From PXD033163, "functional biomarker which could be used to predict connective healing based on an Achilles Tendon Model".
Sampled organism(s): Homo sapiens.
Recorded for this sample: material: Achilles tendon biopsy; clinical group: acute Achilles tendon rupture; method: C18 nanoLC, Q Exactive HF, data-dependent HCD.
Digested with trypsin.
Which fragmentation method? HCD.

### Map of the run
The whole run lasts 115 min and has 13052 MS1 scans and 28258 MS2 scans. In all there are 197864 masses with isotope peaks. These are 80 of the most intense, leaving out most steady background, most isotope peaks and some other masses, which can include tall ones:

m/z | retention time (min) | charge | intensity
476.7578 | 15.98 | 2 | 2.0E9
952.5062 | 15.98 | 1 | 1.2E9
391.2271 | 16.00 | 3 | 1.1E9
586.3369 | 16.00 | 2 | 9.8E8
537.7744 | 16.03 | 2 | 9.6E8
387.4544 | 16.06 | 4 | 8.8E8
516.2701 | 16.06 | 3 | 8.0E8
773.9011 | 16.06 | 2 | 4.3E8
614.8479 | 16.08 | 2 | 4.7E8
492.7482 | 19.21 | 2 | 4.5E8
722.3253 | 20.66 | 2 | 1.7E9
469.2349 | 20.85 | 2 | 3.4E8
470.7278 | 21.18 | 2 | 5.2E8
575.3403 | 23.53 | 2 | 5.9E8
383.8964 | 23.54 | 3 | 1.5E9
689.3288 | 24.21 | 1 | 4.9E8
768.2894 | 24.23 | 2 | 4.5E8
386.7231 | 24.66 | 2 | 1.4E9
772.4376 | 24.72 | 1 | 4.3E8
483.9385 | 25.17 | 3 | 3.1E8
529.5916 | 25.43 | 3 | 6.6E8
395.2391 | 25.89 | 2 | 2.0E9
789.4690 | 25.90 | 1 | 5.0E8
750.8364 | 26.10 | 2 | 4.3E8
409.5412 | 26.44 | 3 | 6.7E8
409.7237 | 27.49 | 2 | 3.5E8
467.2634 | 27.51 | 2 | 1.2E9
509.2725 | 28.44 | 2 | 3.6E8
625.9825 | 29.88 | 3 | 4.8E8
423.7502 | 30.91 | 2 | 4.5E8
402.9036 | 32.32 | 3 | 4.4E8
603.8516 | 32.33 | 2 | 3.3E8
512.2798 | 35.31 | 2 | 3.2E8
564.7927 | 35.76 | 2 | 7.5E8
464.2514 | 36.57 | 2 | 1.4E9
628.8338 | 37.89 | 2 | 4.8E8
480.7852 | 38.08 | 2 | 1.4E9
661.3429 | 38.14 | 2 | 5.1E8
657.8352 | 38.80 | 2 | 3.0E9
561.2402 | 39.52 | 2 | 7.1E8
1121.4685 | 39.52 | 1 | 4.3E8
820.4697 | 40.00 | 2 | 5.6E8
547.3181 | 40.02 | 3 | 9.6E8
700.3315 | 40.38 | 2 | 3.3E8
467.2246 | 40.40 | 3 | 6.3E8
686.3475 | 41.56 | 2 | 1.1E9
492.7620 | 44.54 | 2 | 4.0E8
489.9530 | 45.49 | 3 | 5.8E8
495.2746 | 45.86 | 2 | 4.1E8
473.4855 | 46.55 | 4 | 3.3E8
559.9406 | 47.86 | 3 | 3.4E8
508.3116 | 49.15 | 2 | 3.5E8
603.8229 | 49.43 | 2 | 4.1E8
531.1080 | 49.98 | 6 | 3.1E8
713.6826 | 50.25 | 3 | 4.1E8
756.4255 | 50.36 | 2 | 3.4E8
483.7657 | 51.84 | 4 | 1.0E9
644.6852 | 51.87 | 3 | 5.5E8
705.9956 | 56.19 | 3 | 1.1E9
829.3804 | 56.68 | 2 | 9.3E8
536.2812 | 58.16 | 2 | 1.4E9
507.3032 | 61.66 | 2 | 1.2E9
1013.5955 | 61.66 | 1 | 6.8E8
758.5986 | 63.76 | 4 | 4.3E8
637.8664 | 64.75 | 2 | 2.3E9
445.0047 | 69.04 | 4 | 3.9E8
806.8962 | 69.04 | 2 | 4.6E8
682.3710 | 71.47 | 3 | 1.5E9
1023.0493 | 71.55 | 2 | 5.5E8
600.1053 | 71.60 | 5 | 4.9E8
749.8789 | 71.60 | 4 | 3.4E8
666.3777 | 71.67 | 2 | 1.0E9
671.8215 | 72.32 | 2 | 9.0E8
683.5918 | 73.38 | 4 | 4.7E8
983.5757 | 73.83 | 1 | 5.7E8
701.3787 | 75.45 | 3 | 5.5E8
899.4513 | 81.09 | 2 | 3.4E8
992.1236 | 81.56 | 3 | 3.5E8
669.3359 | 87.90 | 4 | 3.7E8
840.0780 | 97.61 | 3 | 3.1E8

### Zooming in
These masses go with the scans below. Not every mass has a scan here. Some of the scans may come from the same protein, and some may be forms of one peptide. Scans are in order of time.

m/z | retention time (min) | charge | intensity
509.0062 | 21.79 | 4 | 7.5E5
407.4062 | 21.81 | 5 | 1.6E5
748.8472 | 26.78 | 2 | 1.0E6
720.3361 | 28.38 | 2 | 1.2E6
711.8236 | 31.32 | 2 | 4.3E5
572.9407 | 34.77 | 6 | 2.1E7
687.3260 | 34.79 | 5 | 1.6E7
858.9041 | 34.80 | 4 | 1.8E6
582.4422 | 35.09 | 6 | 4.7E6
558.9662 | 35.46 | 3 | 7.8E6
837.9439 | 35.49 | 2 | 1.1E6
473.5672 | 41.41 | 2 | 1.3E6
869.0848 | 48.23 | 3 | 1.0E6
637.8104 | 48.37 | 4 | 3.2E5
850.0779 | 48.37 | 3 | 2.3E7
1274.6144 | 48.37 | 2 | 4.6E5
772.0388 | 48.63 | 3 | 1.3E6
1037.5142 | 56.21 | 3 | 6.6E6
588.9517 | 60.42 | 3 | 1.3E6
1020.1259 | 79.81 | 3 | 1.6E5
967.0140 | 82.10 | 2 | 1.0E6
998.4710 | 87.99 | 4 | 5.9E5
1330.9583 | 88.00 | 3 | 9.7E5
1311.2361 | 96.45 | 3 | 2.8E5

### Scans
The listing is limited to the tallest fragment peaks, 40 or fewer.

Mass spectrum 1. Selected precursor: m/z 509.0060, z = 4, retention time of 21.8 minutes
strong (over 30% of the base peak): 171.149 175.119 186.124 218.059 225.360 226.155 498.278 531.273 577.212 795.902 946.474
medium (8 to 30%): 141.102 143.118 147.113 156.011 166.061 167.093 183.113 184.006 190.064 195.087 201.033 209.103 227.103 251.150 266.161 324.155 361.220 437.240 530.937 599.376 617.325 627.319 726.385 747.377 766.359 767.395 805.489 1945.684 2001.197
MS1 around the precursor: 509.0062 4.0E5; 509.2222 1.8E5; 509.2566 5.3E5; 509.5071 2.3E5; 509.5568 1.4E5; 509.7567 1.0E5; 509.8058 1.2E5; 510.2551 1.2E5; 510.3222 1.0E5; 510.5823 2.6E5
Best match: GC[Carbamidomethyl]PKPPEIAHGYVEHSVR
Probability: 99%
Source protein: Haptoglobin (HP, P00738)
Assignments: y14^2+ = 795.902, y1 = 175.119, y8 = 946.474, b2 = 218.059, y4 = 498.278, y14^3+ isotope = 531.273, y3 = 361.220, y14^3+ = 530.937, internal PPE = 324.155, y6 = 726.385, b7 = 766.359, y5 = 627.319, a2 = 190.064, y13^2+ = 747.377, internal PPEI = 437.240

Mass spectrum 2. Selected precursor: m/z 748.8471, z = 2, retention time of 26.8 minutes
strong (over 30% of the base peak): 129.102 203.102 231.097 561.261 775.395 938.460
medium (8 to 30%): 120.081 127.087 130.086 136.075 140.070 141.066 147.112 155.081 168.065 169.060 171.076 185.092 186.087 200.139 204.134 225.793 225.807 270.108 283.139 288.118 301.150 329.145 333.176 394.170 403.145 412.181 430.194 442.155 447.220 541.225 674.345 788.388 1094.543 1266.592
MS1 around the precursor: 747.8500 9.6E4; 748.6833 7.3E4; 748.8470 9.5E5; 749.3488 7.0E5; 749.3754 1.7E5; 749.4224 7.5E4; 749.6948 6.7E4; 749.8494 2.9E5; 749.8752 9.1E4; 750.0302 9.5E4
Best match: TEGDGVYTLNNE[Carbamidomethyl]K
Probability: 75%
Source protein: Haptoglobin (HP, P00738), if the peptide is right
Assignments: a2 = 203.102, b2 = 231.097, y7 = 938.460, y1-18 = 129.102, y6 = 775.395, y4 = 561.261, y3 = 447.220, y5 = 674.345, imm. Y = 136.075, y2 = 333.176, b5-18 = 442.155, b6-18 = 541.225, y1-17 = 130.086, b4 = 403.145, b3 = 288.118, y9 = 1094.543, y1 = 147.112, y11 = 1266.592, internal GDGV = 329.145, y3-17 = 430.194, b3-18 = 270.108

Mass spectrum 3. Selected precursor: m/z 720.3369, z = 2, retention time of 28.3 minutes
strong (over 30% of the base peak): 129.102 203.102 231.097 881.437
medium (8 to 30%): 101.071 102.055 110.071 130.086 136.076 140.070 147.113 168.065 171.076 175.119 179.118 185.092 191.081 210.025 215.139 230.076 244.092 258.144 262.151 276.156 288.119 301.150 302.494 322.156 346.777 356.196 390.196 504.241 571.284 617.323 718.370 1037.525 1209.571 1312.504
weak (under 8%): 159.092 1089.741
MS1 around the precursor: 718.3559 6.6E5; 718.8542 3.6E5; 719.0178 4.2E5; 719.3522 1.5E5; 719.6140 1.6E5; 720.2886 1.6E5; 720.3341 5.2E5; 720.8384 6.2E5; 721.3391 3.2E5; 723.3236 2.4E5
Best match: TEGDGVYTLNNEK
Probability: 99%
Source protein: Haptoglobin (HP, P00738)
Assignments: a2 = 203.102, b2 = 231.097, y7 = 881.437, y1-18 = 129.102, imm. Y = 136.076, y4 = 504.241, y6 = 718.370, y11 = 1209.571, imm. E = 102.055, y1 = 147.113, y1-17 = 130.086, y3 = 390.196, b3 = 288.119, y2-18 = 258.144, internal GDG = 230.076, y2 = 276.156, y5 = 617.323, y9 = 1037.525, internal NE = 244.092, internal TL = 215.139

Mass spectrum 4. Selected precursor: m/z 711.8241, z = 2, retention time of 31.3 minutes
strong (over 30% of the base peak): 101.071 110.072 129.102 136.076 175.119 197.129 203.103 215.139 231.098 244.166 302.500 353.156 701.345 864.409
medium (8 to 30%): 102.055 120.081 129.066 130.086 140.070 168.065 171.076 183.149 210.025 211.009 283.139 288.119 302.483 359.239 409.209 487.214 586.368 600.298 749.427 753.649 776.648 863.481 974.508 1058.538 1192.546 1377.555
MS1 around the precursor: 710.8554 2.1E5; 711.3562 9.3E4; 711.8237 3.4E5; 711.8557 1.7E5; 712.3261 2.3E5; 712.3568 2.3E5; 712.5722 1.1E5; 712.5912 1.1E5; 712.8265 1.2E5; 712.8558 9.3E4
Best match: TEGDGVYTLN[Ammonia-loss]NEK
Probability: 35%
Other candidates: TEGDGVYTLNN[Ammonia-loss]EK, probability 35%
The fragments leave the site open.
Source protein: Haptoglobin (HP, P00738), if the peptide is right
Assignments under the best match: a2 = 203.103, b2 = 231.098, y1-18 = 129.102, y7 = 864.409, imm. Y = 136.076, y6 = 701.345, imm. E = 102.055, y11 = 1192.546, y5 = 600.298, y4 = 487.214, b3 = 288.119, y1-17 = 130.086

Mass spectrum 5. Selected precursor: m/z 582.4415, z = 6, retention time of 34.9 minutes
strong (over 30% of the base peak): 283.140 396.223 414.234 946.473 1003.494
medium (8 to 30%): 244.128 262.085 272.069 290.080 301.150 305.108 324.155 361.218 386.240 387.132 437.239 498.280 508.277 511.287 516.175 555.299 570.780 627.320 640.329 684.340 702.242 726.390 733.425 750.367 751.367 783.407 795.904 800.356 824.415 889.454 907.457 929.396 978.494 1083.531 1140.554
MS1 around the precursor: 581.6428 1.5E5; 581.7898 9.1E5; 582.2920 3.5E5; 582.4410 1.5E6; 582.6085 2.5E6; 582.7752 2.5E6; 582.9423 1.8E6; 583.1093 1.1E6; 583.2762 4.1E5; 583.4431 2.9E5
Best match: AVGDKLPEC[Carbamidomethyl]EADDGC[Carbamidomethyl]PKPPEIAH[Carbamidomethyl]GYVEHSVR
Probability: 20%
Other candidates: AVGDKLPEC[Carbamidomethyl]EADDGC[Carbamidomethyl]PKPPEIAHGYVEH[Carbamidomethyl]SVR, probability 5%
The fragments leave the site open.
Source protein: Haptoglobin (HP, P00738), if the peptide is right
Assignments under the best match: internal GDKL = 414.234, y8 = 946.473, y14^2+ = 824.415, y3 = 361.218, y4 = 498.280, internal PEC[Carbamidomethyl] = 387.132, internal GDK = 301.150, internal PEC[Carbamidomethyl]E = 516.175, y5 = 627.320, y6 = 726.390, y9 = 1140.554, internal PPE = 324.155, internal PEC[Carbamidomethyl]EAD = 702.242, internal PPEIA = 508.277, y7 = 889.454, y9^2+ = 570.780, internal PPEI = 437.239

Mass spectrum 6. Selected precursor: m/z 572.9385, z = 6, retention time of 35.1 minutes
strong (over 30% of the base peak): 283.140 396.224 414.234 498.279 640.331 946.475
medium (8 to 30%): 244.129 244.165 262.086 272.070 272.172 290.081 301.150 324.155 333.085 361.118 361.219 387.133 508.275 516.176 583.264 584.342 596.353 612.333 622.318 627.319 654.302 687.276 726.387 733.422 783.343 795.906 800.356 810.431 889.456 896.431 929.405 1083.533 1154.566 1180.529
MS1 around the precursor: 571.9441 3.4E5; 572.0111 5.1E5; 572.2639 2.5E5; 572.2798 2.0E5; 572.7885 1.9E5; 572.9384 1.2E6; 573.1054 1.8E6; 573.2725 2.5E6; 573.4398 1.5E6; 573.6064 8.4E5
Compared with scan 1, the neutral mass is about 1399.59 Da heavier. Shared peaks include scan 1's y3, y4, y5, y6, y8 and y14^2+.
Best match: AVGDKLPEC[Carbamidomethyl]EADDGC[Carbamidomethyl]PKPPEIAHGYVEHSVR
Probability: 90%
Source protein: Haptoglobin (HP, P00738)
Assignments: internal GDKL = 414.234, y8 = 946.475, y4 = 498.279, y7 = 889.456, y6 = 726.387, y5 = 627.319, internal PEC[Carbamidomethyl] = 387.133, y3 = 361.219, y9 = 1083.533, y14^2+ = 795.906, internal GDK = 301.150, internal PEC[Carbamidomethyl]E = 516.176, internal PPEIA = 508.275, y10 = 1154.566, b6 = 584.342, internal PPE = 324.155, internal DGC[Carbamidomethyl] = 333.085, b8 = 810.431, internal C[Carbamidomethyl]EA = 361.118

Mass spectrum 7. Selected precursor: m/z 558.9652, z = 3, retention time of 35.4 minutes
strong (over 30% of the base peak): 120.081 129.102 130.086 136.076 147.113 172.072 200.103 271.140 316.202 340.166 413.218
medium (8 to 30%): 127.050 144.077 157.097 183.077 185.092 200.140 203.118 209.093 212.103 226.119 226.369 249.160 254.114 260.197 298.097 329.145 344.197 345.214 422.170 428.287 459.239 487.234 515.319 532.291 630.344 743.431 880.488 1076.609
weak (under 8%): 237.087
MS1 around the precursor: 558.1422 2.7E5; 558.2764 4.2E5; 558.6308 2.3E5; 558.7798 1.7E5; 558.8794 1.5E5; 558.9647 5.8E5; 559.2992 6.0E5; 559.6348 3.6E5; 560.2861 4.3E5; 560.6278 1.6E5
Best match: NGVAQEPVHLDSPAIK
Probability: 99%
Source protein: Alpha-1B-glycoprotein (A1BG, P04217)
Assignments: y1-18 = 129.102, b2 = 172.072, y1 = 147.113, b3 = 271.140, y1-17 = 130.086, a2 = 144.077, y2 = 260.197, y5 = 515.319, y7 = 743.431, b3-17 = 254.114, y10 = 1076.609, y5-18^2+ = 249.160, y8 = 880.488, internal AQE = 329.145, y6 = 630.344, y4 = 428.287

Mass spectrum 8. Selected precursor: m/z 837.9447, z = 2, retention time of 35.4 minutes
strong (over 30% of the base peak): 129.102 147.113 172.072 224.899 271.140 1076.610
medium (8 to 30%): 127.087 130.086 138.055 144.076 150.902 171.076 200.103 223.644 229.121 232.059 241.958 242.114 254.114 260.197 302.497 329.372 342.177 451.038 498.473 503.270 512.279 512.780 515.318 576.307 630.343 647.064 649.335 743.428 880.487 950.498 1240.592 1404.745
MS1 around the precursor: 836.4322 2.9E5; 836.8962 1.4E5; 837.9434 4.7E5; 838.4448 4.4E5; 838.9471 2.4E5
The same neutral mass as scan 7, at another charge and at about the same time. Recurring here: scan 7's b3, y1, y2, y5, y6, y7, y8 and y10.
Best match: NGVAQEPVHLDSPAIK
Probability: 99%
Source protein: Alpha-1B-glycoprotein (A1BG, P04217)
Assignments: b2 = 172.072, b3 = 271.140, y10 = 1076.610, y1-18 = 129.102, y1 = 147.113, y8 = 880.487, y1-17 = 130.086, y5 = 515.318, b4 = 342.177, internal AQ = 200.103, y13 = 1404.745, y2 = 260.197, y7 = 743.428, b3-17 = 254.114, a2 = 144.076, y6 = 630.343, internal PVHLDS = 649.335

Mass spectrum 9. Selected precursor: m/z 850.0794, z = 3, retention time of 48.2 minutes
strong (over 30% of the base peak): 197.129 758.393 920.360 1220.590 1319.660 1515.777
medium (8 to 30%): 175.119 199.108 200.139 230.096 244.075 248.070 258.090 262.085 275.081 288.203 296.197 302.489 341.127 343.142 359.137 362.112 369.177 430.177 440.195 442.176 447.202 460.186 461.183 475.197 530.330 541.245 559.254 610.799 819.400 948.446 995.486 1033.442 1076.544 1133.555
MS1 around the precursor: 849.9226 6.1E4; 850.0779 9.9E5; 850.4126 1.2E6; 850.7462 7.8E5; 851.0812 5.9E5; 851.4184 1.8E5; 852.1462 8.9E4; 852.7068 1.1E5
Best match: TPC[Carbamidomethyl]TVSC[Carbamidomethyl]NIPVVSGKEC[Carbamidomethyl]EEIIR
Probability: 98%
Source protein: Fibrinogen beta chain (FGB, P02675)
Assignments: y13 = 1515.777, y10 = 1220.590, y11 = 1319.660, internal PV = 197.129, y13^2+ = 758.393, b8 = 920.360, internal SC[Carbamidomethyl]N = 362.112, y7 = 948.446, y9 = 1133.555, y1 = 175.119, internal SC[Carbamidomethyl] = 248.070, internal SC[Carbamidomethyl]NI = 475.197, b3 = 359.137, internal PC[Carbamidomethyl] = 258.090, b9 = 1033.442, b3-18 = 341.127, b4 = 460.186, y6 = 819.400, b2 = 199.108, internal C[Carbamidomethyl]T = 262.085, internal C[Carbamidomethyl]N = 275.081, b5 = 559.254, b4-18 = 442.176, b5-18 = 541.245, internal PVV = 296.197, internal C[Carbamidomethyl]T-18 = 244.075, internal VSC[Carbamidomethyl]N = 461.183, internal PC[Carbamidomethyl]-28 = 230.096, y17^2+ = 995.486, y4 = 530.330, y8 = 1076.544, y2 = 288.203, y10^2+ = 610.799

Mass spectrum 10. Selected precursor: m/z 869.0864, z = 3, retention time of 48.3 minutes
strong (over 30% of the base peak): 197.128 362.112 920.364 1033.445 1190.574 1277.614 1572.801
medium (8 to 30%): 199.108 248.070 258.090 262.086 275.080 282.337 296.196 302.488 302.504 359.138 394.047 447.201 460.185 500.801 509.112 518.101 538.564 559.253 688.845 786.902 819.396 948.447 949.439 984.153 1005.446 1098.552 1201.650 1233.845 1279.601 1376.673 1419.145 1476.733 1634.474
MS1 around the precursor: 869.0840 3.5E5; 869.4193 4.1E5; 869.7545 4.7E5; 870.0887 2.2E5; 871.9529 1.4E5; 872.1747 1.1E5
Compared with scan 9, this peptide measures about 57.02 Da heavier. The peaks in common include that scan's b2, b3, b4, b5, b8, b9, y6 and y7. Moved by the same mass, divided by the ion's charge: scan 9's y9 to 1190.574, y10 to 1277.614, y11 to 1376.673, y13 to 1572.801, y13^2+ to 786.902.
Best match: TPC[Carbamidomethyl]TVSC[Carbamidomethyl]NIPVVSGK[Carbamidomethyl]EC[Carbamidomethyl]EEIIR
Probability: 70%
Source protein: Fibrinogen beta chain (FGB, P02675), if the peptide is right
Assignments: y13 = 1572.801, y10 = 1277.614, internal PV = 197.128, b8 = 920.364, internal SC[Carbamidomethyl]N = 362.112, y9 = 1190.574, b9 = 1033.445, y11 = 1376.673, y13^2+ = 786.902, b2 = 199.108, y7 = 948.447, internal PC[Carbamidomethyl] = 258.090, y11^2+ = 688.845, b3 = 359.138, y6 = 819.396, internal SC[Carbamidomethyl] = 248.070, b5 = 559.253, internal C[Carbamidomethyl]T = 262.086, internal C[Carbamidomethyl]N = 275.080, internal PVV = 296.196, b4 = 460.185, a9 = 1005.446

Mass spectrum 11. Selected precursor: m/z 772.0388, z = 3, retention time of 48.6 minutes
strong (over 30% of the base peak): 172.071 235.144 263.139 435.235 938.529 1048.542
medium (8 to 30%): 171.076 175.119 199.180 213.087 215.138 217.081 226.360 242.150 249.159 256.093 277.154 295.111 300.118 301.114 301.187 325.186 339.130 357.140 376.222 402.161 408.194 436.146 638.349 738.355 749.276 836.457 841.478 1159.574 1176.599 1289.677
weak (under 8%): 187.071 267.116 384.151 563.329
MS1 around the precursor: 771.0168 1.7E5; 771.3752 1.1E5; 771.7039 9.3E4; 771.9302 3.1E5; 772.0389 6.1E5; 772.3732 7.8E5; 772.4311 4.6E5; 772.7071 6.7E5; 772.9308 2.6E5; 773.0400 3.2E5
Best match: [Carbamidomethyl]-GGETSEMYLIQPDSSVKPYR
Probability: 75%
Source protein: Fibrinogen beta chain (FGB, P02675), if the peptide is right
Assignments: y9 = 1048.542, b2 = 172.071, y3 = 435.235, y10 = 1176.599, b3 = 301.114, internal YL = 277.154, y7 = 836.457, y11 = 1289.677, y10-17 = 1159.574, b4 = 402.161, internal MYL = 408.194, internal MY = 295.111, y1 = 175.119, internal IQ = 242.150, internal PD = 213.087, internal PDS = 300.118, internal YL-28 = 249.159, internal SE = 217.081, b7 = 749.276, internal MY-28 = 267.116, y4 = 563.329, internal GE = 187.071, b4-18 = 384.151

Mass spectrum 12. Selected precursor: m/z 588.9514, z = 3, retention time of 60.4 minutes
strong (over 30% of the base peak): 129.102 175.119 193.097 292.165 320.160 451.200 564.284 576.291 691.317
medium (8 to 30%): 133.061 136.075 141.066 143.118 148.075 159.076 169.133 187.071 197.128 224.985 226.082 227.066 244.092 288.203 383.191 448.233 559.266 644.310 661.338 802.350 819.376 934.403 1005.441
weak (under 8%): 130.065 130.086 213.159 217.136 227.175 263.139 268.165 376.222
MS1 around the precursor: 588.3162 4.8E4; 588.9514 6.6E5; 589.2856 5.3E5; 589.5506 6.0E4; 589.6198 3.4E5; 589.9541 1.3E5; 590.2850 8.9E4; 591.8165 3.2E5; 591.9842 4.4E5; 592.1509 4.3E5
Best match: [Carbamidomethyl]-YVMLPVADQDQC[Carbamidomethyl]IR
Probability: 75%
Source protein: Haptoglobin (HP, P00738), if the peptide is right
Assignments: b3 = 451.200, b2 = 320.160, a1 = 193.097, a2 = 292.165, y1 = 175.119, y5 = 691.317, y4 = 576.291, b4 = 564.284, imm. Y = 136.075, y6 = 819.376, y3 = 448.233, y6-17 = 802.350, y8 = 1005.441, y7 = 934.403, internal PV-28 = 169.133, internal DQ = 244.092, y2 = 288.203, y4-17 = 559.266, b5 = 661.338, internal AD-28 = 159.076, internal AD = 187.071, internal PV = 197.128, internal PVAD = 383.191, internal PVA = 268.165

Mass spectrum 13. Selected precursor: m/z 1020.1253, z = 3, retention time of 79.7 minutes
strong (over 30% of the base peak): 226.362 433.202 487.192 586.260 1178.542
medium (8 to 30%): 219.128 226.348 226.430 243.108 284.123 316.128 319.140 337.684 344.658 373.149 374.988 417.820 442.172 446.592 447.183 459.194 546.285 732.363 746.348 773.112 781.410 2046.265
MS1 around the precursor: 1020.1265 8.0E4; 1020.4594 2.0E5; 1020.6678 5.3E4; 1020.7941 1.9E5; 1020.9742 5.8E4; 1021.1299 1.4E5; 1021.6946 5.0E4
Best match: [Gln->pyro-Glu]-QGFGNVATNTDGKNYC[Carbamidomethyl]GLPGEYWLGNDK
Probability: 90%
Source protein: Fibrinogen beta chain (FGB, P02675)
Assignments: y10 = 1178.542, b6 = 586.260, b5 = 487.192, y4 = 433.202, y5 = 546.285, internal FGN = 319.140, y6 = 732.363, a5 = 459.194, b3 = 316.128, internal PGEY = 447.183, internal PGEYWL = 746.348, b4 = 373.149, internal PGE = 284.123

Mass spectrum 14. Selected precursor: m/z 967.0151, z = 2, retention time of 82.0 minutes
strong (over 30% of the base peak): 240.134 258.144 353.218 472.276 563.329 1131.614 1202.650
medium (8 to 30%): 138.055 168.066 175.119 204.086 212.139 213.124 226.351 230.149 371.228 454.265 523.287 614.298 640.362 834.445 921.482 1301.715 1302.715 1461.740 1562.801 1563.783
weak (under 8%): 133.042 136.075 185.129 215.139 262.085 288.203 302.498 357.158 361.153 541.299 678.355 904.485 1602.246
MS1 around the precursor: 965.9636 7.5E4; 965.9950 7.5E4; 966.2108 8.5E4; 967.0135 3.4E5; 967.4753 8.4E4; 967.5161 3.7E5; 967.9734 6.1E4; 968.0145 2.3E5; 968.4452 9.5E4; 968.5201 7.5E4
Best match: [Carbamidomethyl]-VTLTC[Carbamidomethyl]VAPLSGVDFQLR
Probability: 70%
Source protein: Alpha-1B-glycoprotein (A1BG, P04217), if the peptide is right
Assignments: y10 = 1131.614, b2-18 = 240.134, y11 = 1202.650, b3-18 = 353.218, b2 = 258.144, b4 = 472.276, y4 = 563.329, y14 = 1562.801, a2 = 230.149, b4-18 = 454.265, y12 isotope = 1302.715, y12 = 1301.715, b3 = 371.228, y13 = 1461.740, y1 = 175.119, y8 = 921.482, y7 = 834.445, b5-18 = 614.298, internal TC[Carbamidomethyl] = 262.085, imm. C(cam) = 133.042, y5 = 678.355, y2 = 288.203, internal TL = 215.139, internal TC[Carbamidomethyl]V = 361.153

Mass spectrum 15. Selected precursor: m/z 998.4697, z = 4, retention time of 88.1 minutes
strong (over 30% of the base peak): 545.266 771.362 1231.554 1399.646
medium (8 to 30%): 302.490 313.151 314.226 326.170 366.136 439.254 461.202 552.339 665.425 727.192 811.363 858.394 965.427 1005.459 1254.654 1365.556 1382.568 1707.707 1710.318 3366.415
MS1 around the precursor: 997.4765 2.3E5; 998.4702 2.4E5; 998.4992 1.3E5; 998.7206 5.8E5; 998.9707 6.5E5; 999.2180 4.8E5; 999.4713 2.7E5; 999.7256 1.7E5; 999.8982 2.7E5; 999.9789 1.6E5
Best match: LHDNQNGWSGDSAPVELILSDETLPAPEFSPEPESGR
Probability: 90%
Source protein: Alpha-1B-glycoprotein (A1BG, P04217)
Assignments: y13 = 1399.646, y7 = 771.362, y11 = 1231.554, y5 = 545.266, b8 = 965.427, internal PVEL = 439.254, internal PVE = 326.170, y8 = 858.394, y9 = 1005.459, b13 = 1382.568, internal PEFS = 461.202, internal PVELIL = 665.425, internal PVELI = 552.339

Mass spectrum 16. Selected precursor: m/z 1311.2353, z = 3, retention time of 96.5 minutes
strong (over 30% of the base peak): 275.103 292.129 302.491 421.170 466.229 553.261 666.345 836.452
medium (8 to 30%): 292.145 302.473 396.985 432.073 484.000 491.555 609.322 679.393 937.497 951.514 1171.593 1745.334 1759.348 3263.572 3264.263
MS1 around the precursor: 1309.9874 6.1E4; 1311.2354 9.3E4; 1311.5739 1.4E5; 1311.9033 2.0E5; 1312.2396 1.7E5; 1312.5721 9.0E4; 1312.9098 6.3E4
Best match: YQEDTC[Carbamidomethyl]YGDAGSAFAVHDLEEDTWYATGILSFD[Carbamidomethyl]K
Probability: 35%
Other candidates: YQEDTC[Carbamidomethyl]YGDAGSAFAVHDLEEDTWYATGILSFDK[Carbamidomethyl], probability 5%
The fragments leave the site open.
Source protein: Haptoglobin (HP, P00738), if the peptide is right
Assignments under the best match: b2 = 292.129, y4 = 553.261, y5 = 666.345, y7 = 836.452, b3 = 421.170, b2-17 = 275.103, y3 = 466.229, y10 = 1171.593, y8 = 937.497

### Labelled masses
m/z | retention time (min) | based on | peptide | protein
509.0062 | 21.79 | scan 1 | GC[Carbamidomethyl]PKPPEIAHGYVEHSVR | HP
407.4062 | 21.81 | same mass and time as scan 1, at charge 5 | GC[Carbamidomethyl]PKPPEIAHGYVEHSVR | HP
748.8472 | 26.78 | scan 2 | TEGDGVYTLNNE[Carbamidomethyl]K (uncertain) | HP, if the peptide is right
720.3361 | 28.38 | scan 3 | TEGDGVYTLNNEK | HP
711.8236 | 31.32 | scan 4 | TEGDGVYTLN[Ammonia-loss]NEK (only a guess) | HP, if the peptide is right
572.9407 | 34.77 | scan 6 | AVGDKLPEC[Carbamidomethyl]EADDGC[Carbamidomethyl]PKPPEIAHGYVEHSVR | HP
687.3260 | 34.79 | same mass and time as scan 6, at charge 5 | AVGDKLPEC[Carbamidomethyl]EADDGC[Carbamidomethyl]PKPPEIAHGYVEHSVR | HP
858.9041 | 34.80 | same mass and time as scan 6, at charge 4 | AVGDKLPEC[Carbamidomethyl]EADDGC[Carbamidomethyl]PKPPEIAHGYVEHSVR | HP
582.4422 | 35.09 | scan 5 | AVGDKLPEC[Carbamidomethyl]EADDGC[Carbamidomethyl]PKPPEIAH[Carbamidomethyl]GYVEHSVR (only a guess) | HP, if the peptide is right
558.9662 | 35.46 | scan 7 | NGVAQEPVHLDSPAIK | A1BG
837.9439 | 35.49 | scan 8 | NGVAQEPVHLDSPAIK | A1BG
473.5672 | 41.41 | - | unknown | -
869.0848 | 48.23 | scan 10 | TPC[Carbamidomethyl]TVSC[Carbamidomethyl]NIPVVSGK[Carbamidomethyl]EC[Carbamidomethyl]EEIIR (uncertain) | FGB, if the peptide is right
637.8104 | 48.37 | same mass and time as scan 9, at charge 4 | TPC[Carbamidomethyl]TVSC[Carbamidomethyl]NIPVVSGKEC[Carbamidomethyl]EEIIR | FGB
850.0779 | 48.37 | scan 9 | TPC[Carbamidomethyl]TVSC[Carbamidomethyl]NIPVVSGKEC[Carbamidomethyl]EEIIR | FGB
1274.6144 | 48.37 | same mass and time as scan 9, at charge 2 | TPC[Carbamidomethyl]TVSC[Carbamidomethyl]NIPVVSGKEC[Carbamidomethyl]EEIIR | FGB
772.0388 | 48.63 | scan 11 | [Carbamidomethyl]-GGETSEMYLIQPDSSVKPYR (uncertain) | FGB, if the peptide is right
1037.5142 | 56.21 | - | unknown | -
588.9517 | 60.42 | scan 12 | [Carbamidomethyl]-YVMLPVADQDQC[Carbamidomethyl]IR (uncertain) | HP, if the peptide is right
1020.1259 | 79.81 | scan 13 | [Gln->pyro-Glu]-QGFGNVATNTDGKNYC[Carbamidomethyl]GLPGEYWLGNDK | FGB
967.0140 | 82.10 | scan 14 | [Carbamidomethyl]-VTLTC[Carbamidomethyl]VAPLSGVDFQLR (uncertain) | A1BG, if the peptide is right
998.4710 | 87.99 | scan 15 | LHDNQNGWSGDSAPVELILSDETLPAPEFSPEPESGR | A1BG
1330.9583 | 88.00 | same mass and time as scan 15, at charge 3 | LHDNQNGWSGDSAPVELILSDETLPAPEFSPEPESGR | A1BG
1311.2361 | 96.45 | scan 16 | YQEDTC[Carbamidomethyl]YGDAGSAFAVHDLEEDTWYATGILSFD[Carbamidomethyl]K (only a guess) | HP, if the peptide is right

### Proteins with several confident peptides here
- Scans 1, 3 and 6: 3 peptides of Haptoglobin (HP, P00738). These scans cover residues 32-49, 78-108 and 119-131 of its 406 residues. Scans 2, 4, 5, 12 and 16 may belong here too.
- Scans 7, 8 and 15: 2 peptides of Alpha-1B-glycoprotein (A1BG, P04217). These scans cover residues 63-78 and 283-319 of its 495 residues. Scan 14 may belong here too.
- Scans 9 and 13: 2 peptides of Fibrinogen beta chain (FGB, P02675). These scans cover residues 225-246 and 301-328 of its 491 residues. Scans 10 and 11 may belong here too.